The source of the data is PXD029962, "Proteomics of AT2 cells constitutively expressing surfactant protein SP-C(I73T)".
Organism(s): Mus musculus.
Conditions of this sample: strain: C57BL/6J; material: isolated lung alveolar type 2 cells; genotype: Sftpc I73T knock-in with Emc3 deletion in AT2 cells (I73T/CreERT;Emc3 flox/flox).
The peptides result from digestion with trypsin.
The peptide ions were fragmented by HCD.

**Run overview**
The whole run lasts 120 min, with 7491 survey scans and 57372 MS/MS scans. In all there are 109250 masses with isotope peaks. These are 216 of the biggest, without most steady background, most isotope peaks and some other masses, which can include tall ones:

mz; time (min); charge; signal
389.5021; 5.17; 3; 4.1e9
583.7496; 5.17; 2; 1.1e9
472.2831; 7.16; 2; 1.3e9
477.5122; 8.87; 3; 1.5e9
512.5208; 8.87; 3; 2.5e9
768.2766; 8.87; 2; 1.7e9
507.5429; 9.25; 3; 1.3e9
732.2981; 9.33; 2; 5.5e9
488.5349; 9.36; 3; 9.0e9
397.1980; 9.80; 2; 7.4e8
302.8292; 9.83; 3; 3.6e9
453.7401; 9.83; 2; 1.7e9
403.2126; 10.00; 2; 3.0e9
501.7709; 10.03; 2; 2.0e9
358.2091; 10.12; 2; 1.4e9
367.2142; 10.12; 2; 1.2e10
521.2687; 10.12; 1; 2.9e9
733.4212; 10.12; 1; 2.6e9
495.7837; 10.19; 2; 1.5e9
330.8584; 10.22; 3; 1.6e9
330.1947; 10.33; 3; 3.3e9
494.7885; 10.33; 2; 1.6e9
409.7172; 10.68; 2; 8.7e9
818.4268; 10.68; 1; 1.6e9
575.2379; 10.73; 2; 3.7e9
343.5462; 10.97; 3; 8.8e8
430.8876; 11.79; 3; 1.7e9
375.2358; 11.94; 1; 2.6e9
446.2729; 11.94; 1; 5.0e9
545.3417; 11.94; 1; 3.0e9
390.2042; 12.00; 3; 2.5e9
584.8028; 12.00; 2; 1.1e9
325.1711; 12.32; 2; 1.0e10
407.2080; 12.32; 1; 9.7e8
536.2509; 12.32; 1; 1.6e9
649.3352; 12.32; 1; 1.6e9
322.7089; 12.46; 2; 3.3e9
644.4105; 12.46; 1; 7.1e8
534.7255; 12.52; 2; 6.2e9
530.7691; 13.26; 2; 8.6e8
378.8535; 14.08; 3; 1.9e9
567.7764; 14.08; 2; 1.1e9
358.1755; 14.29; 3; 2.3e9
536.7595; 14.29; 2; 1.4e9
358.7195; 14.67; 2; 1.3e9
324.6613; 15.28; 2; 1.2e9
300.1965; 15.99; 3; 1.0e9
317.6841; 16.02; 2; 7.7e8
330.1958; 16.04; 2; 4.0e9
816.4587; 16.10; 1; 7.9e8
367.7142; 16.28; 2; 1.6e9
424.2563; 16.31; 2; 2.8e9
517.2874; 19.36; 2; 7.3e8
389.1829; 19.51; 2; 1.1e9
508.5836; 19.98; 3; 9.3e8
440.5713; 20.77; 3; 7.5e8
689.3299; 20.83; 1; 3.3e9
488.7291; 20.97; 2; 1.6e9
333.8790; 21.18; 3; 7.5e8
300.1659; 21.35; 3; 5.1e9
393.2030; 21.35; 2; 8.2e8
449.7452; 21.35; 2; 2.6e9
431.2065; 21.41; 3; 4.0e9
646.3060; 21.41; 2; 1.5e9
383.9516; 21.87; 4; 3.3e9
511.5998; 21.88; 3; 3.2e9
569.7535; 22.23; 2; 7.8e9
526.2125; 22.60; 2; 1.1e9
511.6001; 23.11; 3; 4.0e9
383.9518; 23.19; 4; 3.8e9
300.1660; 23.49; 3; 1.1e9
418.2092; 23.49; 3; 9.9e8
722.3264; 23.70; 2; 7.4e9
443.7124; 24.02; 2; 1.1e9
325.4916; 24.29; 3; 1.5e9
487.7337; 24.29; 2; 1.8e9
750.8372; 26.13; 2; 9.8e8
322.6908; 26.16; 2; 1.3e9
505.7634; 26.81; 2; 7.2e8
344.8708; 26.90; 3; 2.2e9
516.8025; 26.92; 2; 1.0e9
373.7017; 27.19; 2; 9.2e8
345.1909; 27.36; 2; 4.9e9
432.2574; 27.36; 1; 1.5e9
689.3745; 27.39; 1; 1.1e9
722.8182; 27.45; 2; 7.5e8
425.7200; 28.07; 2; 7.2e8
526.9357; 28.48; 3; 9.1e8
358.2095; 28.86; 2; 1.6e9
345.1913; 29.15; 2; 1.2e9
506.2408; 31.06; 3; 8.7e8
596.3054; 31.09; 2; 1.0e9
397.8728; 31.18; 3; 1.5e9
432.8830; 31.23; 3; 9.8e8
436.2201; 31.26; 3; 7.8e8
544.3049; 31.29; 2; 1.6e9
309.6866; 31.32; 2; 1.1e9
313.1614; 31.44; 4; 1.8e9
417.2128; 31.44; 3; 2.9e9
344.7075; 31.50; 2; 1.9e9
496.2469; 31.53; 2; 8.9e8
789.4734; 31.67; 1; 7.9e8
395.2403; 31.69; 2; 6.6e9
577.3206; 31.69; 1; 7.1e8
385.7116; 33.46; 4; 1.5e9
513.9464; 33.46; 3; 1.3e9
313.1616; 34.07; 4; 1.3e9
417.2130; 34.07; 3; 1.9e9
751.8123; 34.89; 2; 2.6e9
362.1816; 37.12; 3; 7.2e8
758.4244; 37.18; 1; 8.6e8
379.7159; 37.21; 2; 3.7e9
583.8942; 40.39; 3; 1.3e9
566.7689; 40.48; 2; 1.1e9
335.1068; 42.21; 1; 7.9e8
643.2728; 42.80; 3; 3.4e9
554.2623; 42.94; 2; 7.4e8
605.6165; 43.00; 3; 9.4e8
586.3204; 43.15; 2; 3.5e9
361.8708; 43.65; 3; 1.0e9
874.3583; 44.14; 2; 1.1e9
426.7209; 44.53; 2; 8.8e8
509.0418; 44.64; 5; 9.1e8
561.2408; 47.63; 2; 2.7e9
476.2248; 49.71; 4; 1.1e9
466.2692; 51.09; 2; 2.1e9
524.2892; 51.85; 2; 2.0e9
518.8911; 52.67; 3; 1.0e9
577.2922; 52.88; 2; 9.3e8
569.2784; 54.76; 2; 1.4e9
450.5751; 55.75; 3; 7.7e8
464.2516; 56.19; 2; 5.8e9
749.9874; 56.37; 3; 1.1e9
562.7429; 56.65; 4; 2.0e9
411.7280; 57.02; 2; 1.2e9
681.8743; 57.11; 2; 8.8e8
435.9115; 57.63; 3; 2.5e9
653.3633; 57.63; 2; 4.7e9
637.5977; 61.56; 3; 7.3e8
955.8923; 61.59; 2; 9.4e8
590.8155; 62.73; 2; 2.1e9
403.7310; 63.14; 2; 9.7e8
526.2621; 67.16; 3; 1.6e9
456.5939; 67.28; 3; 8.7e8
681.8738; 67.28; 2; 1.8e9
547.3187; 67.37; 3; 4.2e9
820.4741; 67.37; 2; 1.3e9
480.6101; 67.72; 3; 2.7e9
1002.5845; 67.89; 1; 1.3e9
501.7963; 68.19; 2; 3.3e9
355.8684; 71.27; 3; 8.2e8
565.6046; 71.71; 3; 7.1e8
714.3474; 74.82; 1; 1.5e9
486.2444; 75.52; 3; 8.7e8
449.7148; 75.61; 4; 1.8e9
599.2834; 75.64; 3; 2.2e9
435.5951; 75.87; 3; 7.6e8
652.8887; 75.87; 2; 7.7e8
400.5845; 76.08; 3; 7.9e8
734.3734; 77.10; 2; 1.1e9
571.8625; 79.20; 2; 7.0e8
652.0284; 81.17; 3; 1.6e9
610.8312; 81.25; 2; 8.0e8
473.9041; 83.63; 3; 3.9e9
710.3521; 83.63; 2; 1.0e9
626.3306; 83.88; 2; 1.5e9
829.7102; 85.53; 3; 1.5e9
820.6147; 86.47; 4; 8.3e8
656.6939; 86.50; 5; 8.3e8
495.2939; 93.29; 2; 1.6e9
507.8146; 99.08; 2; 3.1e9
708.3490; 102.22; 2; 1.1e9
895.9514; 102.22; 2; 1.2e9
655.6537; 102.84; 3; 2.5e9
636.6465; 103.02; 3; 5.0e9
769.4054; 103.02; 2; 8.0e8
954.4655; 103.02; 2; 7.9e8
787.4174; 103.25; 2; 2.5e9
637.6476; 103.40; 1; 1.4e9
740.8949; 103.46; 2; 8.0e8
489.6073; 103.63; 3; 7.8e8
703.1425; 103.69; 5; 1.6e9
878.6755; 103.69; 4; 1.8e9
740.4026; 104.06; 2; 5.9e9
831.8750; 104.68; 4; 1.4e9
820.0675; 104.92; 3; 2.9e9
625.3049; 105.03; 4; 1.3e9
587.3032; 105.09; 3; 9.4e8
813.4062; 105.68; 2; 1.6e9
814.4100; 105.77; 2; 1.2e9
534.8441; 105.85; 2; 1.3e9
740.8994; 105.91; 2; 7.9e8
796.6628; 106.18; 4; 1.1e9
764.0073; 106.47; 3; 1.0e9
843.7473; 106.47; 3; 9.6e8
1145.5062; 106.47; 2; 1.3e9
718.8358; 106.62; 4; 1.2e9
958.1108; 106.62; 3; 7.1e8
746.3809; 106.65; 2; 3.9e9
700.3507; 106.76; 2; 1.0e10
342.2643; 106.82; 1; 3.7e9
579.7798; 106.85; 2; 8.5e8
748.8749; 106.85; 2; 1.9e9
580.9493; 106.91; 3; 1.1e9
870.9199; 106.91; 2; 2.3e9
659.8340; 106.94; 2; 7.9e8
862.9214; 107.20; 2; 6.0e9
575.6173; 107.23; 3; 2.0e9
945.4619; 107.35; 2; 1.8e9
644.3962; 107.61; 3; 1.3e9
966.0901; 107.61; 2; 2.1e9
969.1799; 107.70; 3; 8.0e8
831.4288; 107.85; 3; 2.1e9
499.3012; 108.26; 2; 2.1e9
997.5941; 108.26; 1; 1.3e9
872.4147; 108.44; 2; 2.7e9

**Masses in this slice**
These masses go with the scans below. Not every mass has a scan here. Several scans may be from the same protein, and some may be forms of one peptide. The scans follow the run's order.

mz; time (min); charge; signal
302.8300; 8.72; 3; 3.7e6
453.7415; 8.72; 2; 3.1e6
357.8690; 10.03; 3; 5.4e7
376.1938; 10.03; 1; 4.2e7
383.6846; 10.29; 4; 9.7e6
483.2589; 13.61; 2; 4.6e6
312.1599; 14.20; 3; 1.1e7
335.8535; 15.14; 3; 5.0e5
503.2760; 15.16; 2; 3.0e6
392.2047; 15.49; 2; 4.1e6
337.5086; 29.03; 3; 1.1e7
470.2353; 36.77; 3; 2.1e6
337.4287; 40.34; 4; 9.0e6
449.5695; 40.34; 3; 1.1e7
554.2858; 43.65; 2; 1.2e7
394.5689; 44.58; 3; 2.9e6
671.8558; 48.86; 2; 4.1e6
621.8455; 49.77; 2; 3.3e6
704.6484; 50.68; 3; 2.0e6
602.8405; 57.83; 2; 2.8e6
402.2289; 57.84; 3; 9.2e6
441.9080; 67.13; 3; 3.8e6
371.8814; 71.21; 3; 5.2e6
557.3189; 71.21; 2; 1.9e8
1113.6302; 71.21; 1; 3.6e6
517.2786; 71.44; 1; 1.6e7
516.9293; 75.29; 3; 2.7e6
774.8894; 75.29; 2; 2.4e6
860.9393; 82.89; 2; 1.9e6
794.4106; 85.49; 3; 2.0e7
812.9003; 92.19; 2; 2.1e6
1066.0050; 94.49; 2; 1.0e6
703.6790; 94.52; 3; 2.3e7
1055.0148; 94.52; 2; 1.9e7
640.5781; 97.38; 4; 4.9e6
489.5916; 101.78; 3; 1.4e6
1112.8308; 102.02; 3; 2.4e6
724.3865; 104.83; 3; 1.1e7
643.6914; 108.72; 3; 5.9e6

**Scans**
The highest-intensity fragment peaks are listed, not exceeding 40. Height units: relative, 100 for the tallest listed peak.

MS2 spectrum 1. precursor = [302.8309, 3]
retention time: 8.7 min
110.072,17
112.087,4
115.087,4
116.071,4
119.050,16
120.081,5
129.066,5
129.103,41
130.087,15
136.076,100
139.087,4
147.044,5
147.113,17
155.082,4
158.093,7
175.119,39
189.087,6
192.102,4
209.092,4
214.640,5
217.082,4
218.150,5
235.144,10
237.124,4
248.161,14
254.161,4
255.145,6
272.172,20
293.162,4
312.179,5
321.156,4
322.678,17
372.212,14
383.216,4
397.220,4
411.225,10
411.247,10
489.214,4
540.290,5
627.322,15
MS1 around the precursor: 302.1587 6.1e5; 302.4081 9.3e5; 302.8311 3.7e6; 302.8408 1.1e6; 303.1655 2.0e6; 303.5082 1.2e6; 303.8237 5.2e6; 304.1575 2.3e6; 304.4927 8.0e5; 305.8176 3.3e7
Best hit: YVSERPR (0.99)
Source protein: Brefeldin A-inhibited guanine nucleotide-exchange protein 2 (Arfgef2, A2A5R2)
Peak annotations: 112.087 immonium R-NH3; 136.076 immonium Y; 158.093 y1-NH3; 175.119 y1; 189.087 int. SE-CO; 214.640 y3 2+; 217.082 int. SE; 235.144 a2; 254.161 y2-H2O; 255.145 y2-NH3; 272.172 y2; 322.678 y5 2+; 372.212 y6 2+; 411.247 y3-NH3; 540.290 y4-NH3; 627.322 y5-NH3

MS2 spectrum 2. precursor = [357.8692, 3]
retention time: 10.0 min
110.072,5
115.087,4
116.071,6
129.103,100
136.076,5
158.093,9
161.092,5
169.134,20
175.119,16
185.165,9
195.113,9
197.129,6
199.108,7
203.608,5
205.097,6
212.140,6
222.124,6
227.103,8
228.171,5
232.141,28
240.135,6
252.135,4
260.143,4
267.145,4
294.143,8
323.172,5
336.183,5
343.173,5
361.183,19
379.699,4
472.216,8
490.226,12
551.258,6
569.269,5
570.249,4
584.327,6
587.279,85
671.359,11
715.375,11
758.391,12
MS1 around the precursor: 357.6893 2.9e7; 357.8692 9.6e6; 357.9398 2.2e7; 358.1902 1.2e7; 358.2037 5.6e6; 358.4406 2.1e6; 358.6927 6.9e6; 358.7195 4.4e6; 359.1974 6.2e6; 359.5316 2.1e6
Best hit: unidentified

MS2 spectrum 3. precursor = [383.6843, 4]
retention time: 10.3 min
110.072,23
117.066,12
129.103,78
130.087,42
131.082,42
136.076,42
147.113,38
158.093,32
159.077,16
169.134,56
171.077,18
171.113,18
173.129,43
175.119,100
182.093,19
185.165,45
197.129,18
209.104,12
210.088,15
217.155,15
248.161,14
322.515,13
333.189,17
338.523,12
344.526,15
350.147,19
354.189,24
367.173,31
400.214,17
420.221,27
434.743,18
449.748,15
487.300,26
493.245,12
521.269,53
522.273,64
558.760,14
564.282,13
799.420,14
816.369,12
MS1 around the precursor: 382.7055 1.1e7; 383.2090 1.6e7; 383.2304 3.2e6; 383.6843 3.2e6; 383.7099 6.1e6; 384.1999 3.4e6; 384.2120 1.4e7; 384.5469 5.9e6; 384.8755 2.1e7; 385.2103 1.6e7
Best hit: GSLSAGDKDHAC[Carbamidomethyl]SVK (0.90)
Source protein: Prostacyclin synthase (Ptgis, O35074)
Peak annotations: 110.072 immonium H; 117.066 a2; 129.103 y1-H2O; 130.087 y1-NH3; 147.113 y1; 493.245 y4; 558.760 y10 2+; 564.282 y5; 816.369 y7

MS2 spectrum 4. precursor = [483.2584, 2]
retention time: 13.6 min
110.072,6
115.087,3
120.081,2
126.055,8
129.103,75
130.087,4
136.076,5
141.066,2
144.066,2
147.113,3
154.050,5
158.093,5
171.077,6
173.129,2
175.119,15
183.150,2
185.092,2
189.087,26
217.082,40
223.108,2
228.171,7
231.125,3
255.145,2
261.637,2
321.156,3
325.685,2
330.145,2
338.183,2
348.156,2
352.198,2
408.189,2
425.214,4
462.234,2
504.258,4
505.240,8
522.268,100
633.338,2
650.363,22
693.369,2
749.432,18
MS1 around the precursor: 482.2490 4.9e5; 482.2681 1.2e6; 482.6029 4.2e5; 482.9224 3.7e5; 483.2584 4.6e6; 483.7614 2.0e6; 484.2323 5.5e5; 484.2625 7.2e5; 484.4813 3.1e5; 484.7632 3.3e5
Best hit: SEVKPSYR (0.99)
Source protein: Transcriptional regulator protein Pur-beta (Purb, O35295)
Peak annotations: 136.076 immonium Y; 158.093 y1-NH3; 175.119 y1; 185.092 int. PS; 189.087 a2; 217.082 b2; 228.171 int. VK; 261.637 y4 2+; 321.156 y2-NH3; 325.685 y5 2+; 330.145 int. PSY-H2O; 338.183 y2; 348.156 int. PSY; 408.189 y3-NH3; 425.214 y3; 504.258 y4-H2O; 505.240 y4-NH3; 522.268 y4; 633.338 y5-NH3; 650.363 y5; 749.432 y6

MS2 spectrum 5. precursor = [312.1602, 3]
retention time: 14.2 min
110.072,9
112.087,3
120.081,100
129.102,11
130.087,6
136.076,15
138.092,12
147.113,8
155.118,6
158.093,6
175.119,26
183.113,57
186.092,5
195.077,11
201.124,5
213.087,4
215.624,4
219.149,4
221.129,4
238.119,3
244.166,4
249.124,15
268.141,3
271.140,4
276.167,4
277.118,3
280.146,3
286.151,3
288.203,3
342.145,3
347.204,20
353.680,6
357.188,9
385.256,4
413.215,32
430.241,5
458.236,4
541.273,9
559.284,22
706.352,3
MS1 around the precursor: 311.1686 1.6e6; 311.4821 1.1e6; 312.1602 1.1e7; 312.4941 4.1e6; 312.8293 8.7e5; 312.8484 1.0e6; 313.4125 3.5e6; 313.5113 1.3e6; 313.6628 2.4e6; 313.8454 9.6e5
Best hit: EVFET[Dehydrated]ATR (0.90)
Source protein: Rho-related GTP-binding protein RhoB (Rhob, P62746)
Peak annotations: 112.087 immonium R-NH3; 120.081 immonium F; 158.093 y1-NH3; 175.119 y1; 195.077 int. ET[Dehydrated]-H2O; 201.124 a2; 213.087 int. ET[Dehydrated]; 215.624 y4 2+; 249.124 int. FE-CO; 271.140 y5-H2O 2+; 276.167 y2; 277.118 int. FE; 280.146 y5 2+; 347.204 y3; 353.680 y6 2+; 413.215 y4-NH3; 430.241 y4; 541.273 y5-H2O; 559.284 y5; 706.352 y6

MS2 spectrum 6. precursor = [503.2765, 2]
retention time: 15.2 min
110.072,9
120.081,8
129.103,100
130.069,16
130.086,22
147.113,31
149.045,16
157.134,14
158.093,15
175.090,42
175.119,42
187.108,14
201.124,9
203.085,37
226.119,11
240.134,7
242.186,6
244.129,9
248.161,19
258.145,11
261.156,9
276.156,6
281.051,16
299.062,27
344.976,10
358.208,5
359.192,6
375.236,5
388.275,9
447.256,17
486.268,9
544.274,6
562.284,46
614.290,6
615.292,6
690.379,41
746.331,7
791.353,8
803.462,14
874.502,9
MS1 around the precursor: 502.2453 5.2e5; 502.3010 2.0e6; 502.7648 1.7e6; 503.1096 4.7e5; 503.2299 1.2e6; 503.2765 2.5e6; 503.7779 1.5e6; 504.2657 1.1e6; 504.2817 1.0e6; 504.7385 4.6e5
Best hit: MAIKDAQTK (0.99)
Source protein: Keratin, type II cytoskeletal 8 (Krt8, P11679) (or a close relative)
Peak annotations: 129.103 y1-H2O; 130.086 y1-NH3; 147.113 y1; 175.090 a2; 203.085 b2; 242.186 int. IK; 244.129 int. KD; 248.161 y2; 358.208 y3-H2O; 359.192 y3-NH3; 447.256 y4; 544.274 y5-H2O; 562.284 y5; 690.379 y6; 803.462 y7; 874.502 y8

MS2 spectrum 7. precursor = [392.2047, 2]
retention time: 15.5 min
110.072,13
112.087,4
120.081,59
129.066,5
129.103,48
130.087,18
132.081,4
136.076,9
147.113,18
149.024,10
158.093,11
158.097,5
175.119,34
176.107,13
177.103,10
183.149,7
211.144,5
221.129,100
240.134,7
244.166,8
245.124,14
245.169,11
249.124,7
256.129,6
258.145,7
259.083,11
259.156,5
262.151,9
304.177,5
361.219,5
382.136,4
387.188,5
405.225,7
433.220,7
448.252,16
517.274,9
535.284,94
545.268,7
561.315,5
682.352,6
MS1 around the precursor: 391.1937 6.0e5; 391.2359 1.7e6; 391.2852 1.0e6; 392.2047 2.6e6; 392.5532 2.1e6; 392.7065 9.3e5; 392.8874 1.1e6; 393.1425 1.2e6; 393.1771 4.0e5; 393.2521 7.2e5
Best hit: TFSSVSR (0.99)
Source protein: Lipopolysaccharide-responsive and beige-like anchor protein (Lrba, Q9ESE1)
Peak annotations: 112.087 immonium R-NH3; 120.081 immonium F; 158.093 y1-NH3; 175.119 y1; 221.129 a2; 245.124 y2-NH3; 249.124 b2; 262.151 y2; 361.219 y3; 448.252 y4; 517.274 y5-H2O; 535.284 y5; 682.352 y6

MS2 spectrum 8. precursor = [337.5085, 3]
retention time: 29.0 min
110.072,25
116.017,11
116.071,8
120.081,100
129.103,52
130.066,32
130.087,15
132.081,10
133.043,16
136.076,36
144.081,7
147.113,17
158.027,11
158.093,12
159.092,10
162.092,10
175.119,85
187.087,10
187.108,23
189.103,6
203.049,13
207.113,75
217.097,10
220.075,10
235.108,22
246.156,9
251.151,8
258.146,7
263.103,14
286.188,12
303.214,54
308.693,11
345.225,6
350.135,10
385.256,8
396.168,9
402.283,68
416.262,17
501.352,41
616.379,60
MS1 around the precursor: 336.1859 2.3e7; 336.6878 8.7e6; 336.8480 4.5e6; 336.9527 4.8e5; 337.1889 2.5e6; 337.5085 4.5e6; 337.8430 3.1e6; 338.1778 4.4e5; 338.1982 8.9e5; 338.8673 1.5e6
Best hit: C[Carbamidomethyl]SFDVVKR (0.99)
Source protein: Coatomer subunit gamma-1 (Copg1, Q9QZE5)
Peak annotations: 120.081 immonium F; 133.043 a1; 158.093 y1-NH3; 175.119 y1; 207.113 int. SF-CO; 217.097 int. SF-H2O; 220.075 a2; 235.108 int. SF; 263.103 int. FD; 286.188 y2-NH3; 303.214 y2; 308.693 y5 2+; 350.135 int. SFD; 385.256 y3-NH3; 402.283 y3; 501.352 y4; 616.379 y5

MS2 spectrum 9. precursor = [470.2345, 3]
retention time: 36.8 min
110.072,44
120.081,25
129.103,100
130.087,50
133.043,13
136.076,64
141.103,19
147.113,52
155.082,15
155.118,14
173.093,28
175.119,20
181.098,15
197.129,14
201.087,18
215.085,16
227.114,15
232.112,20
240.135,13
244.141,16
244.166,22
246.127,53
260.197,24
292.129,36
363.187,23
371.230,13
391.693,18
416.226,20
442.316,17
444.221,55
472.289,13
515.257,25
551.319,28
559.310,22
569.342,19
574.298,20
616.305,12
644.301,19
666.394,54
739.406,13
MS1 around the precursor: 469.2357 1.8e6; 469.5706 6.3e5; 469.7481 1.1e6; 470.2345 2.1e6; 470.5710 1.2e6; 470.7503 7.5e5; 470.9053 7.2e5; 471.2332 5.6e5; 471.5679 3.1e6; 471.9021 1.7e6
Best hit: SRAEAET[Dehydrated]MYQIK (0.85)
Source protein: Keratin, type II cytoskeletal 8 (Krt8, P11679) (or a close relative)
Peak annotations: 129.103 y1-H2O; 130.087 y1-NH3; 136.076 immonium Y; 147.113 y1; 227.114 b2-NH3; 244.141 b2; 260.197 y2; 371.230 y3-NH3; 416.226 a4; 444.221 b4; 515.257 b5; 551.319 y4; 616.305 a6; 644.301 b6

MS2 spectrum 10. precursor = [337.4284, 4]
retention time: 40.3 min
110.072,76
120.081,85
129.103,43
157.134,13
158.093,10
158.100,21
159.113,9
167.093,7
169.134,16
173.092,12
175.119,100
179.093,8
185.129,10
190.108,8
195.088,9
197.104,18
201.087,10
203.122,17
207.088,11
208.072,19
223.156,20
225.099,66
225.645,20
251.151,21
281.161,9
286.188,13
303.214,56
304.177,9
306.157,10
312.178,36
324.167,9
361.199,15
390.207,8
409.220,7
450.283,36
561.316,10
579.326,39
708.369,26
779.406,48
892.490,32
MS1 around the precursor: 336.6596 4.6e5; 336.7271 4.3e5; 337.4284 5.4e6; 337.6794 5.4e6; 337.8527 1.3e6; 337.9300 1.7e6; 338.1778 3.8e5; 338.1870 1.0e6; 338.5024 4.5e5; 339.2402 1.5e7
Best hit: MVSHLAEEFKR (0.99)
Source protein: Heat shock-related 70 kDa protein 2 (Hspa2, P17156)
Peak annotations: 110.072 immonium H; 120.081 immonium F; 157.134 int. LA-CO; 158.093 y1-NH3; 173.092 int. AE-CO; 175.119 y1; 185.129 int. LA; 197.104 int. SH-CO; 201.087 int. AE; 203.122 a2; 207.088 int. SH-H2O; 223.156 int. HL-CO; 225.099 int. SH; 225.645 y3 2+; 251.151 int. HL; 281.161 y4-H2O 2+; 286.188 y2-NH3; 303.214 y2; 306.157 int. VSH-H2O; 324.167 int. VSH; 390.207 y6 2+; 409.220 int. SHLA; 450.283 y3; 561.316 y4-H2O; 579.326 y4; 708.369 y5; 779.406 y6; 892.490 y7

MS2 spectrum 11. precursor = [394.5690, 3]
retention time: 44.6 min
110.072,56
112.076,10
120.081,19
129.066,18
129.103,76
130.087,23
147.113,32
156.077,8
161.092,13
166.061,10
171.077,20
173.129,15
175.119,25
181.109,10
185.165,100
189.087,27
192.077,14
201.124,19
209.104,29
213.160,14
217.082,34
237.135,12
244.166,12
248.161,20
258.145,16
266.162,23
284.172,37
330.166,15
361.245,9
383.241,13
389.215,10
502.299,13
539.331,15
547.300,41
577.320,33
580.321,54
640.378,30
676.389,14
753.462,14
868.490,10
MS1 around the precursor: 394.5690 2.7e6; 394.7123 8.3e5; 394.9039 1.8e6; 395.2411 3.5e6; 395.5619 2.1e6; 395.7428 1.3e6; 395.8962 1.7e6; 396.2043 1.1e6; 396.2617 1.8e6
Best hit: unassigned

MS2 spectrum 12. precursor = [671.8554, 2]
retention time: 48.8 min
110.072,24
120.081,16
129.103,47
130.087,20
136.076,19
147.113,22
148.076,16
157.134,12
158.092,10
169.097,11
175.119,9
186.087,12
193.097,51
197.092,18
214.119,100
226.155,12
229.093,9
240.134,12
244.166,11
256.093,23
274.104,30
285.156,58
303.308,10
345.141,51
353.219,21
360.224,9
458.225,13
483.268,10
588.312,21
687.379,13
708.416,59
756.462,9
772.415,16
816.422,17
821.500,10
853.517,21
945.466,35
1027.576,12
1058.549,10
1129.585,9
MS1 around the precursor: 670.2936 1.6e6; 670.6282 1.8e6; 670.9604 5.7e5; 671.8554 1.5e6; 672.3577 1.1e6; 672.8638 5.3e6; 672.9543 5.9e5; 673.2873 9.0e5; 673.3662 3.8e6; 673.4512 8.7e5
Best hit: VNAIEEVNNNVK (0.99)
Source protein: ADP-ribosylation factor-binding protein GGA1 (Gga1, Q8R0H9)
Peak annotations: 129.103 y1-H2O; 130.087 y1-NH3; 147.113 y1; 197.092 b2-NH3; 214.119 b2; 285.156 b3; 360.224 y3; 588.312 y5; 687.379 y6; 816.422 y7; 945.466 y8; 1058.549 y9; 1129.585 y10

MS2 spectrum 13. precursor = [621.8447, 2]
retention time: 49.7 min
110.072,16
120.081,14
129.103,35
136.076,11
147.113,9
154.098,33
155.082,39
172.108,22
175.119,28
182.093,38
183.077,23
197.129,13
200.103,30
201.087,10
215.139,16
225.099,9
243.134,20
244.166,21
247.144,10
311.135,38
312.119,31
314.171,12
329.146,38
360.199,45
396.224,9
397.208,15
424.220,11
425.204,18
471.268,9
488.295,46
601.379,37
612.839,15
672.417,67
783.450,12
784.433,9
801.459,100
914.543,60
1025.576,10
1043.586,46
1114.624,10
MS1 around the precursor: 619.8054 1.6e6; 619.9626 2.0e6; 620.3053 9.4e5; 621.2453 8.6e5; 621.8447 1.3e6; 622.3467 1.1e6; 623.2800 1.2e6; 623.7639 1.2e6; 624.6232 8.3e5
Best hit: QAEIEALKGQR (0.99)
Source protein: Keratin, type II cytoskeletal 8 (Krt8, P11679) (or a close relative)
Peak annotations: 172.108 a2; 175.119 y1; 182.093 b2-H2O; 183.077 b2-NH3; 200.103 b2; 201.087 int. AE; 215.139 int. EI-CO; 243.134 int. EI; 311.135 b3-H2O; 312.119 b3-NH3; 314.171 int. AEI; 329.146 b3; 360.199 y3; 424.220 b4-H2O; 425.204 b4-NH3; 471.268 y4-NH3; 488.295 y4; 601.379 y5; 612.839 p-H2O 2+; 672.417 y6; 783.450 y7-H2O; 784.433 y7-NH3; 801.459 y7; 914.543 y8; 1025.576 y9-H2O; 1043.586 y9; 1114.624 y10

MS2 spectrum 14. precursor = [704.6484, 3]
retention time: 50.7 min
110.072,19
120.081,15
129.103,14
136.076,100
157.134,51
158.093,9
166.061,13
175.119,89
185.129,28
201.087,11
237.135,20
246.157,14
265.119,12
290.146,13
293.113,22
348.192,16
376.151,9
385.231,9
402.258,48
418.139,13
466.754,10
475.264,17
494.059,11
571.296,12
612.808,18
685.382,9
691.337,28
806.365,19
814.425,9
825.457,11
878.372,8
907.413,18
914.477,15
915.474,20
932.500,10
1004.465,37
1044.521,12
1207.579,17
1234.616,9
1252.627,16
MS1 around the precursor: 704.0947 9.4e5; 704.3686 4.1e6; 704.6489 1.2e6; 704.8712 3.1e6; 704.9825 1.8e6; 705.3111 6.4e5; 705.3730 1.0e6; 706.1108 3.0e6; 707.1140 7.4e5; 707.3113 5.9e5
Best hit: IC[Carbamidomethyl]EQFEAETPTDSEATQR (0.90)
Source protein: Peroxisomal biogenesis factor 19 (Pex19, Q8VCI5)
Peak annotations: 120.081 immonium F; 158.093 y1-NH3; 175.119 y1; 418.139 int. C[Carbamidomethyl]EQ; 475.264 y4; 691.337 y6; 806.365 y7; 878.372 b7; 907.413 y8; 1004.465 y9

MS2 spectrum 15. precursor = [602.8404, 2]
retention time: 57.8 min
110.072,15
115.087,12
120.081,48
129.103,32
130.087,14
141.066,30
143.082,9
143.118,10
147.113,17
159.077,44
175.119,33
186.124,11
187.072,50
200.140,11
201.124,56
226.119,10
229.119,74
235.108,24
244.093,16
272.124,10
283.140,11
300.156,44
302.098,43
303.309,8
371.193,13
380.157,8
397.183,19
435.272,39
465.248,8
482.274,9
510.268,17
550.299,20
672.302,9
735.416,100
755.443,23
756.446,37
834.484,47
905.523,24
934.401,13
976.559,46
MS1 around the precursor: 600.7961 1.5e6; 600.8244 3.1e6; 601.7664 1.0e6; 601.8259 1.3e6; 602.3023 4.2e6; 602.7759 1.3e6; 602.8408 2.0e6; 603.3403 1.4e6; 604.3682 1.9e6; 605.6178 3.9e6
Best hit: VEAAVGKDLFR (0.99)
Source protein: Glutathione S-transferase theta-1 (Gstt1, Q64471)
Peak annotations: 115.087 int. AA-CO; 120.081 immonium F; 143.082 int. AA; 175.119 y1; 186.124 int. GK; 201.124 a2; 229.119 b2; 272.124 int. EAA; 300.156 b3; 371.193 b4; 435.272 y3; 550.299 y4; 735.416 y6; 834.484 y7; 905.523 y8; 976.559 y9

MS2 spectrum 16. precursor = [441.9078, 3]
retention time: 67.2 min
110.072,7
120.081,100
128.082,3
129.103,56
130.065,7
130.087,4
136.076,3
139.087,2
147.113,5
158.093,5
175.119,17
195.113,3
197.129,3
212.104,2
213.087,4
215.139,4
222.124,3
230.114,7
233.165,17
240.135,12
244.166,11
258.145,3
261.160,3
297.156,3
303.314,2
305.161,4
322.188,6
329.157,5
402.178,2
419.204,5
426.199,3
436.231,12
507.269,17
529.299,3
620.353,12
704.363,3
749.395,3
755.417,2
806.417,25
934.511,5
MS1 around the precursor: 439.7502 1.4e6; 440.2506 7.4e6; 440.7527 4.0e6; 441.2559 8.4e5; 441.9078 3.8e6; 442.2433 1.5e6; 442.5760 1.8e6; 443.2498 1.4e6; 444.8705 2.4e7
Best hit: FLEKGELANFR (0.99)
Source protein: Brefeldin A-inhibited guanine nucleotide-exchange protein 2 (Arfgef2, A2A5R2) (or a close relative)
Peak annotations: 120.081 immonium F; 158.093 y1-NH3; 175.119 y1; 233.165 a2; 240.135 int. EK-H2O; 258.145 int. EK; 261.160 b2; 305.161 y2-NH3; 322.188 y2; 419.204 y3-NH3; 436.231 y3; 507.269 y4; 620.353 y5; 704.363 b6; 749.395 y6; 806.417 y7; 934.511 y8

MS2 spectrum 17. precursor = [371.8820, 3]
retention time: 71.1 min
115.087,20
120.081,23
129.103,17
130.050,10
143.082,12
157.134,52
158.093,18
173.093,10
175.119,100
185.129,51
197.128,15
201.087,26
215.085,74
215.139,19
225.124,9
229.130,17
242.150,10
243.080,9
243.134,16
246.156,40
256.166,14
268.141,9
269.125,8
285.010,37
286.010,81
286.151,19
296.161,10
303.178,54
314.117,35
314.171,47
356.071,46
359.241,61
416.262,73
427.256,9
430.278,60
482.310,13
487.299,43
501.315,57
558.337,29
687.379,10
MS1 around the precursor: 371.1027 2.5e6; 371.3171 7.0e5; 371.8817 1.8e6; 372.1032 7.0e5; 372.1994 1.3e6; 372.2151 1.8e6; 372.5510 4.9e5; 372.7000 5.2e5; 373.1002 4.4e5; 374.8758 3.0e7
Best hit: LAELEAALQR (0.99)
Source protein: Keratin, type II cytoskeletal 8 (Krt8, P11679) (or a close relative)
Peak annotations: 115.087 int. AA-CO; 143.082 int. AA; 157.134 a2; 158.093 y1-NH3; 173.093 int. AE-CO; 175.119 y1; 185.129 b2; 201.087 int. AE; 215.139 int. EL-CO; 225.124 int. EL-H2O; 242.150 int. LQ; 243.134 int. EL; 256.166 int. AAL; 286.151 y2-NH3; 296.161 b3-H2O; 303.178 y2; 314.171 b3; 416.262 y3; 427.256 b4; 487.299 y4; 558.337 y5; 687.379 y6

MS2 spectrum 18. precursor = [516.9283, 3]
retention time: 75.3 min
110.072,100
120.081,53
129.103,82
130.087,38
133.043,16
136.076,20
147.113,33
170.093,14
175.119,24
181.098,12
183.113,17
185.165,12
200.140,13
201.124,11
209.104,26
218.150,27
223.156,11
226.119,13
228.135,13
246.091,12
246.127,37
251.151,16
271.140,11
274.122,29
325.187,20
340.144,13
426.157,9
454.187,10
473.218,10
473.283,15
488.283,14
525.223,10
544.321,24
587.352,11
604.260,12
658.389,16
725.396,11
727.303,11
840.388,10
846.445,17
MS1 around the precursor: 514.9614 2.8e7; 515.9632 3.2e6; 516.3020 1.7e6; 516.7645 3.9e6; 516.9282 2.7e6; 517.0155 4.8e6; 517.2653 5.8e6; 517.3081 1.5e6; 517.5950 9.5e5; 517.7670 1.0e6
Best hit: C[Carbamidomethyl]IAQMVSSQAANIR (0.99)
Source protein: Brefeldin A-inhibited guanine nucleotide-exchange protein 2 (Arfgef2, A2A5R2)
Peak annotations: 133.043 a1; 175.119 y1; 246.127 a2; 271.140 int. QAA; 274.122 b2; 473.218 b4; 473.283 y4; 544.321 y5; 604.260 b5; 846.445 y8

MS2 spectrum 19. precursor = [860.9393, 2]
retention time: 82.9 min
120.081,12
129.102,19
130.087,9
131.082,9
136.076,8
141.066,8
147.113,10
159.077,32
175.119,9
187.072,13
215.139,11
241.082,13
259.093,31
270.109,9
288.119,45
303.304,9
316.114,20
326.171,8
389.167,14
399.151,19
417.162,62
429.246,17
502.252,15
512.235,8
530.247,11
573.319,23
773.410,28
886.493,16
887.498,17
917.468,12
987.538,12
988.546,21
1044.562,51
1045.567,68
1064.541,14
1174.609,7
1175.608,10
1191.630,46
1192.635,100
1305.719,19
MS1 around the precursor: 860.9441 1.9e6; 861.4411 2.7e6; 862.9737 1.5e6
Best hit: TGEEIFGTIGMRPNAK (0.99)
Source protein: Protein arginine N-methyltransferase 1 (Prmt1, Q9JIF0)
Peak annotations: 120.081 immonium F; 129.102 y1-H2O; 130.087 y1-NH3; 131.082 a2; 141.066 b2-H2O; 147.113 y1; 159.077 b2; 187.072 int. GE; 215.139 int. TI; 241.082 int. EE-H2O; 259.093 int. EE; 270.109 b3-H2O; 288.119 b3; 316.114 int. GEE; 389.167 a4; 399.151 b4-H2O; 417.162 b4; 429.246 y4; 502.252 a5; 512.235 b5-H2O; 530.247 b5; 773.410 y7; 886.493 y8; 887.498 y8 iso1; 987.538 y9; 1044.562 y10; 1174.609 y11-NH3; 1175.608 y11-NH3 iso1; 1191.630 y11

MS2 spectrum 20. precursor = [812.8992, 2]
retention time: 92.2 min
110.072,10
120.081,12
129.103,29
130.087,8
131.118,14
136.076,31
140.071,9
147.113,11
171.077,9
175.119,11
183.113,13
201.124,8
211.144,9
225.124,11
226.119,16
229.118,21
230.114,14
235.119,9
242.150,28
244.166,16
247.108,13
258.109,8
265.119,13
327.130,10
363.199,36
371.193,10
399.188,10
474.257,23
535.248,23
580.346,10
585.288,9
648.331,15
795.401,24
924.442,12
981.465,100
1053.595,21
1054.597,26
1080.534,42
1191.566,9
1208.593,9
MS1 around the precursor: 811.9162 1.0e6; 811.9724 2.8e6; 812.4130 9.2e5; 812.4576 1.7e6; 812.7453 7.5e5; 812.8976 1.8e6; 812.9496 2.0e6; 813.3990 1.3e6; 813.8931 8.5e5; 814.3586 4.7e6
Best hit: LDSTQVGEFLGDSTR (0.99)
Source protein: Brefeldin A-inhibited guanine nucleotide-exchange protein 2 (Arfgef2, A2A5R2)
Peak annotations: 120.081 immonium F; 175.119 y1; 201.124 a2; 229.118 b2; 230.114 int. TQ; 363.199 y3; 399.188 b4-H2O; 535.248 y5; 648.331 y6; 795.401 y7; 924.442 y8; 981.465 y9; 1080.534 y10; 1191.566 y11-NH3; 1208.593 y11

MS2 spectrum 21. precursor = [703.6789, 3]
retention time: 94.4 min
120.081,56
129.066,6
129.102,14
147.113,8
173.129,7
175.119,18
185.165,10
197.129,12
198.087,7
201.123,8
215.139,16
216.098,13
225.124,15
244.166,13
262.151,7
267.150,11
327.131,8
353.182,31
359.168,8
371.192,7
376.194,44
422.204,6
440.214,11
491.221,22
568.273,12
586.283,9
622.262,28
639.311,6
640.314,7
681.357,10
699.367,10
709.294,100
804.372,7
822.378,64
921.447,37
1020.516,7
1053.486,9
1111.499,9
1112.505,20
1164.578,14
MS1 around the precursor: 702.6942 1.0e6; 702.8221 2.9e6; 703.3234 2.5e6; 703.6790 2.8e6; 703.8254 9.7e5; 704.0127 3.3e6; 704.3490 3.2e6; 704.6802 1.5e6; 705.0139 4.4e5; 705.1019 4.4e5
Best hit: ELQSQISDTSVVLSMDNSR (0.99)
Source protein: Keratin, type II cytoskeletal 8 (Krt8, P11679) (or a close relative)
Peak annotations: 173.129 int. IS-CO; 175.119 y1; 198.087 int. QS-H2O; 201.123 int. IS; 215.139 a2; 216.098 int. QS; 225.124 b2-H2O; 262.151 y2; 353.182 b3-H2O; 359.168 y3-NH3; 371.192 b3; 376.194 y3; 440.214 b4-H2O; 491.221 y4; 568.273 b5-H2O; 586.283 b5; 622.262 y5; 681.357 b6-H2O; 699.367 b6; 709.294 y6; 804.372 y7-H2O; 822.378 y7; 921.447 y8; 1020.516 y9

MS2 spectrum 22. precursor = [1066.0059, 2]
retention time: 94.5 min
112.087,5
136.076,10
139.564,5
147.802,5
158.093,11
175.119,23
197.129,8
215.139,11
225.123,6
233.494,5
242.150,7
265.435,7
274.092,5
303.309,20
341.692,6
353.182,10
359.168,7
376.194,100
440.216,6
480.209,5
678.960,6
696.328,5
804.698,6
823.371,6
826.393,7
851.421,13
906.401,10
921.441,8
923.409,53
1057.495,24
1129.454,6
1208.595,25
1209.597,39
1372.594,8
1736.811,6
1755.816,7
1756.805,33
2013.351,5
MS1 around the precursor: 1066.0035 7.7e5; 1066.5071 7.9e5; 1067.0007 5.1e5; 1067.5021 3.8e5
Best hit: ELQSQISDTSVVLSMDNSR + a sodium ion in place of a proton (+21.982 Da) (site open) (0.35)
Source protein: Keratin, type II cytoskeletal 8 (Krt8, P11679) (or a close relative), if the peptide is right
Peak annotations: 112.087 immonium R-NH3; 158.093 y1-NH3; 175.119 y1; 242.150 int. LQ; 359.168 y3-NH3; 376.194 y3; 480.209 b4; 826.393 y15 2+; 921.441 y8; 923.409 b8; 1057.495 p-NH3 2+; 1208.595 y11; 1755.816 b16

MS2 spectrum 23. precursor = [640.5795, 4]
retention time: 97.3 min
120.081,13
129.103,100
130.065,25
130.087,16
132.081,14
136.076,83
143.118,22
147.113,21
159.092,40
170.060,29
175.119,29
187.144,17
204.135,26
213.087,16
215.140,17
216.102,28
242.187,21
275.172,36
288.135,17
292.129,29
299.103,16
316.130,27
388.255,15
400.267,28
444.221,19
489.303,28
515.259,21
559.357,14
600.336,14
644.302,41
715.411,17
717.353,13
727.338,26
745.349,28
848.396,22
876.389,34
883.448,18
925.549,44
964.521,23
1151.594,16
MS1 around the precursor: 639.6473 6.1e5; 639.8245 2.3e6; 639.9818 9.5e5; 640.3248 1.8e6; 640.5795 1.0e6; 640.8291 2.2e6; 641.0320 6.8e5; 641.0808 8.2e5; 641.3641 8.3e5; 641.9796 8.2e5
Relative to scan 9, the neutral mass is about 1150.61 Da heavier. Shared peaks include that scan's b4, b5, b6 and y1.
Best hit: SRAEAETMYQIKYEELQTLAGK (0.99)
Source protein: Keratin, type II cytoskeletal 8 (Krt8, P11679) (or a close relative)
Peak annotations: 129.103 y1-H2O; 130.087 y1-NH3; 136.076 immonium Y; 147.113 y1; 204.135 y2; 275.172 y3; 388.255 y4; 444.221 b4; 489.303 y5; 515.259 b5; 600.336 y6-NH3; 644.302 b6; 717.353 a7; 727.338 b7-H2O; 745.349 b7; 848.396 a8; 876.389 b8; 1151.594 y10

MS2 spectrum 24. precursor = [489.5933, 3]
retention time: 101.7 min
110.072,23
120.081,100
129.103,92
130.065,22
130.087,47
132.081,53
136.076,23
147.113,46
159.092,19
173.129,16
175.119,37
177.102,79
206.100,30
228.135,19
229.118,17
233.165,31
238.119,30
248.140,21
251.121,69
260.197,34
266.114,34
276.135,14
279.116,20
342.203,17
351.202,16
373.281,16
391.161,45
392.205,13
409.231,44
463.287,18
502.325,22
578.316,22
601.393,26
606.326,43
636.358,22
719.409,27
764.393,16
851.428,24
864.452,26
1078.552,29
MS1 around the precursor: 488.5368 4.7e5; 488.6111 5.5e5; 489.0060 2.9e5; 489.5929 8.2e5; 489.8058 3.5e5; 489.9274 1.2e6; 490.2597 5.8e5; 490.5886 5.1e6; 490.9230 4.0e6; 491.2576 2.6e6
Best hit: unknown
A peptide near this m/z would explain some peaks: MFIGGLSWDTSKK/3 at m/z 490.59, with 147.113 y1; 279.116 b2; 463.287 y4; 578.316 y5; 764.393 y6; 851.428 y7; 1078.552 y10

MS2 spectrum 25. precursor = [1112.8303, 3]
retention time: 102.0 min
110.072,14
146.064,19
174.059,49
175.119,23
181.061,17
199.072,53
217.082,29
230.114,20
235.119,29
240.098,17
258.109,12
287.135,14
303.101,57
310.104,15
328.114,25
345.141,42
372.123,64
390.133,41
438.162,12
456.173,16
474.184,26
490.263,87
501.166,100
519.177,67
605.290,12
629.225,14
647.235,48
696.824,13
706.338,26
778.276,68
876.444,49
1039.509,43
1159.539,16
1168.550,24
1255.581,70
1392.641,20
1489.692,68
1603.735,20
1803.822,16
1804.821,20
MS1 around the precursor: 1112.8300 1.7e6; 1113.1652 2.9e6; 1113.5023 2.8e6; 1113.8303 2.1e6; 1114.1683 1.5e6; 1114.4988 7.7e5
Best hit: [Acetyl]-MESEQMLEGQTQVAENPHSEYGLTDSVER (0.99)
Source protein: Protein dpy-30 homolog (Dpy30, Q99LT0)
Peak annotations: 110.072 immonium H; 146.064 a1; 174.059 b1; 175.119 y1; 199.072 int. ES-H2O; 217.082 int. ES; 230.114 int. QT; 235.119 int. PH; 240.098 int. EQ-H2O; 258.109 int. EQ; 287.135 y2-NH3; 303.101 b2; 345.141 int. SEQ; 372.123 b3-H2O; 390.133 b3; 474.184 int. ESEQ; 490.263 y4; 501.166 b4-H2O; 519.177 b4; 605.290 y5; 629.225 b5-H2O; 647.235 b5; 696.824 y12 2+; 706.338 y6; 778.276 b6; 876.444 y8; 1039.509 y9; 1168.550 y10; 1255.581 y11; 1392.641 y12; 1489.692 y13; 1603.735 y14; 1803.822 y16; 1804.821 y16 iso1

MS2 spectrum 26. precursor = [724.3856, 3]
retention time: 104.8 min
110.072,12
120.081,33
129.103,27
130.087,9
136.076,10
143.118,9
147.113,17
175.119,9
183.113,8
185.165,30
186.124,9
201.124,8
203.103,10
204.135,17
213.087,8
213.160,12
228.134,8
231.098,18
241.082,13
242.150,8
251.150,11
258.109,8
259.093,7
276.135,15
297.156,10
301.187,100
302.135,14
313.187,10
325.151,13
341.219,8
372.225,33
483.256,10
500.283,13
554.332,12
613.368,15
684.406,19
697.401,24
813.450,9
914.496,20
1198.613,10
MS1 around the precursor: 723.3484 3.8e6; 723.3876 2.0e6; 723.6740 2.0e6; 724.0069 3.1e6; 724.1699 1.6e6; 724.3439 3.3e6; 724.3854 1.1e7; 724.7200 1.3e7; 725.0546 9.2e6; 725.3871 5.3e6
Best hit: LVQGGVFQEEAVTEALQAPGK (0.99)
Source protein: 5-oxoprolinase (Oplah, Q8K010)
Peak annotations: 120.081 immonium F; 129.103 y1-H2O; 130.087 y1-NH3; 147.113 y1; 183.113 int. VT-H2O; 185.165 a2; 186.124 y2-H2O; 201.124 int. VT; 203.103 int. TE-CO; 204.135 y2; 213.087 int. TE-H2O; 213.160 b2; 228.134 int. VQ; 231.098 int. TE; 241.082 int. EE-H2O; 242.150 int. LQ; 258.109 int. QE; 259.093 int. EE; 276.135 int. FQ; 297.156 int. QAP; 301.187 y3; 302.135 int. TEA; 313.187 int. ALQ; 341.219 b3; 372.225 y4; 483.256 y5-NH3; 500.283 y5; 554.332 b6; 613.368 y6; 684.406 y7; 813.450 y8; 914.496 y9

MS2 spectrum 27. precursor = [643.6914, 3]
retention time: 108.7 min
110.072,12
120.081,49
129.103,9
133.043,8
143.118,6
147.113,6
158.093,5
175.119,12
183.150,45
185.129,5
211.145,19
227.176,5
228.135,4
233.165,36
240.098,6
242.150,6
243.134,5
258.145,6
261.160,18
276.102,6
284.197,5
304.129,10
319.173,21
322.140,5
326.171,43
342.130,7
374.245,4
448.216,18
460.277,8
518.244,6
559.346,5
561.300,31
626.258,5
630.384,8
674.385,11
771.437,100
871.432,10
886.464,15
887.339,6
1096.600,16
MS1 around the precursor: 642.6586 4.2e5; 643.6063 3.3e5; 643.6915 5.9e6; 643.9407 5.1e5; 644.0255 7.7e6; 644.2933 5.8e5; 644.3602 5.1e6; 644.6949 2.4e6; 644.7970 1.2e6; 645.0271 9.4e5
Best hit: FILASMGIPLDPLIEGSR (0.99)
Source protein: Secretoglobin family 3A member 1 (Scgb3a1, Q920D7)
Peak annotations: 120.081 immonium F; 158.093 y1-NH3; 175.119 y1; 183.150 int. IP-CO; 185.129 int. LA; 211.145 int. IP; 227.176 int. IL; 233.165 a2; 243.134 int. IE; 261.160 b2; 276.102 int. SMG; 319.173 y3; 326.171 int. PLD; 374.245 b3; 448.216 y4; 561.300 y5; 674.385 y6; 771.437 y7; 886.464 y8; 1096.600 y10

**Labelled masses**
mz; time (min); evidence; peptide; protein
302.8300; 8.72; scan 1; YVSERPR; Arfgef2
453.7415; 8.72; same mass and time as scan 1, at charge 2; YVSERPR; Arfgef2
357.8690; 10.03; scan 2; not assigned; -
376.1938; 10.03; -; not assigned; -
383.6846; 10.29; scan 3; GSLSAGDKDHAC[Carbamidomethyl]SVK; Ptgis
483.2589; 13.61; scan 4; SEVKPSYR; Purb
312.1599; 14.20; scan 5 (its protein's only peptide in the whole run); EVFET[Dehydrated]ATR; Rhob (rests on one peptide)
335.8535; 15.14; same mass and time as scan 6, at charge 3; MAIKDAQTK; Krt8 (or a close relative)
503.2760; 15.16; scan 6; MAIKDAQTK; Krt8 (or a close relative)
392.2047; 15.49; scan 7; TFSSVSR; Lrba
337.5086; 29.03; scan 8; C[Carbamidomethyl]SFDVVKR; Copg1
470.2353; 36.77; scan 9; SRAEAET[Dehydrated]MYQIK; Krt8 (or a close relative)
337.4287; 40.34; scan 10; MVSHLAEEFKR; Hspa2
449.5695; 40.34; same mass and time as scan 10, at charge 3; MVSHLAEEFKR; Hspa2
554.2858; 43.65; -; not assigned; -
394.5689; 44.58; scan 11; not assigned; -
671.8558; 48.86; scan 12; VNAIEEVNNNVK; Gga1
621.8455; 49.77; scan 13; QAEIEALKGQR; Krt8 (or a close relative)
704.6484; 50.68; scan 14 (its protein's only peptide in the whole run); IC[Carbamidomethyl]EQFEAETPTDSEATQR; Pex19 (rests on one peptide)
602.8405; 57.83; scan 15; VEAAVGKDLFR; Gstt1
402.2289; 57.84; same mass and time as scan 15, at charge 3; VEAAVGKDLFR; Gstt1
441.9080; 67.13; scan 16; FLEKGELANFR; Arfgef2 (or a close relative)
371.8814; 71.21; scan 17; LAELEAALQR; Krt8 (or a close relative)
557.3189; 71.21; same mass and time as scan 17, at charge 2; LAELEAALQR; Krt8 (or a close relative)
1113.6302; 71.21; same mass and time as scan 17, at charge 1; LAELEAALQR; Krt8 (or a close relative)
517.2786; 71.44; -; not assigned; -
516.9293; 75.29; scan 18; C[Carbamidomethyl]IAQMVSSQAANIR; Arfgef2
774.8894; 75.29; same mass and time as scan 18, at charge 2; C[Carbamidomethyl]IAQMVSSQAANIR; Arfgef2
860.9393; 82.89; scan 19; TGEEIFGTIGMRPNAK; Prmt1
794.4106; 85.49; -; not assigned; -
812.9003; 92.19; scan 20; LDSTQVGEFLGDSTR; Arfgef2
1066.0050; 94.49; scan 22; ELQSQISDTSVVLSMDNSR + a sodium ion in place of a proton (+21.982 Da) (site open) (only a guess); Krt8 (or a close relative), if the peptide is right
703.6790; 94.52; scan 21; ELQSQISDTSVVLSMDNSR; Krt8 (or a close relative)
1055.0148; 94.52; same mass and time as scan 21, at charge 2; ELQSQISDTSVVLSMDNSR; Krt8 (or a close relative)
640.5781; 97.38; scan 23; SRAEAETMYQIKYEELQTLAGK; Krt8 (or a close relative)
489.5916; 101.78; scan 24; not assigned; -
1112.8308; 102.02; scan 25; [Acetyl]-MESEQMLEGQTQVAENPHSEYGLTDSVER; Dpy30
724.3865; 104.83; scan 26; LVQGGVFQEEAVTEALQAPGK; Oplah
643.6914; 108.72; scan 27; FILASMGIPLDPLIEGSR; Scgb3a1

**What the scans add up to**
- Scans 1, 16, 18 and 20: 4 peptides of Brefeldin A-inhibited guanine nucleotide-exchange protein 2 (Arfgef2, A2A5R2). These scans cover residues 695-709, 1175-1185, 1213-1226 and 1307-1313 of its 1792 residues. 1 of the peptides could also come from a close relative.
- Scans 6, 9, 13, 17, 21 and 23: 6 peptides of Keratin, type II cytoskeletal 8 (Krt8, P11679). These scans cover residues 240-258, 280-301, 324-334 and 350-368 of its 490 residues. 1 of the peptides could also come from a close relative. Scan 22 may belong here too.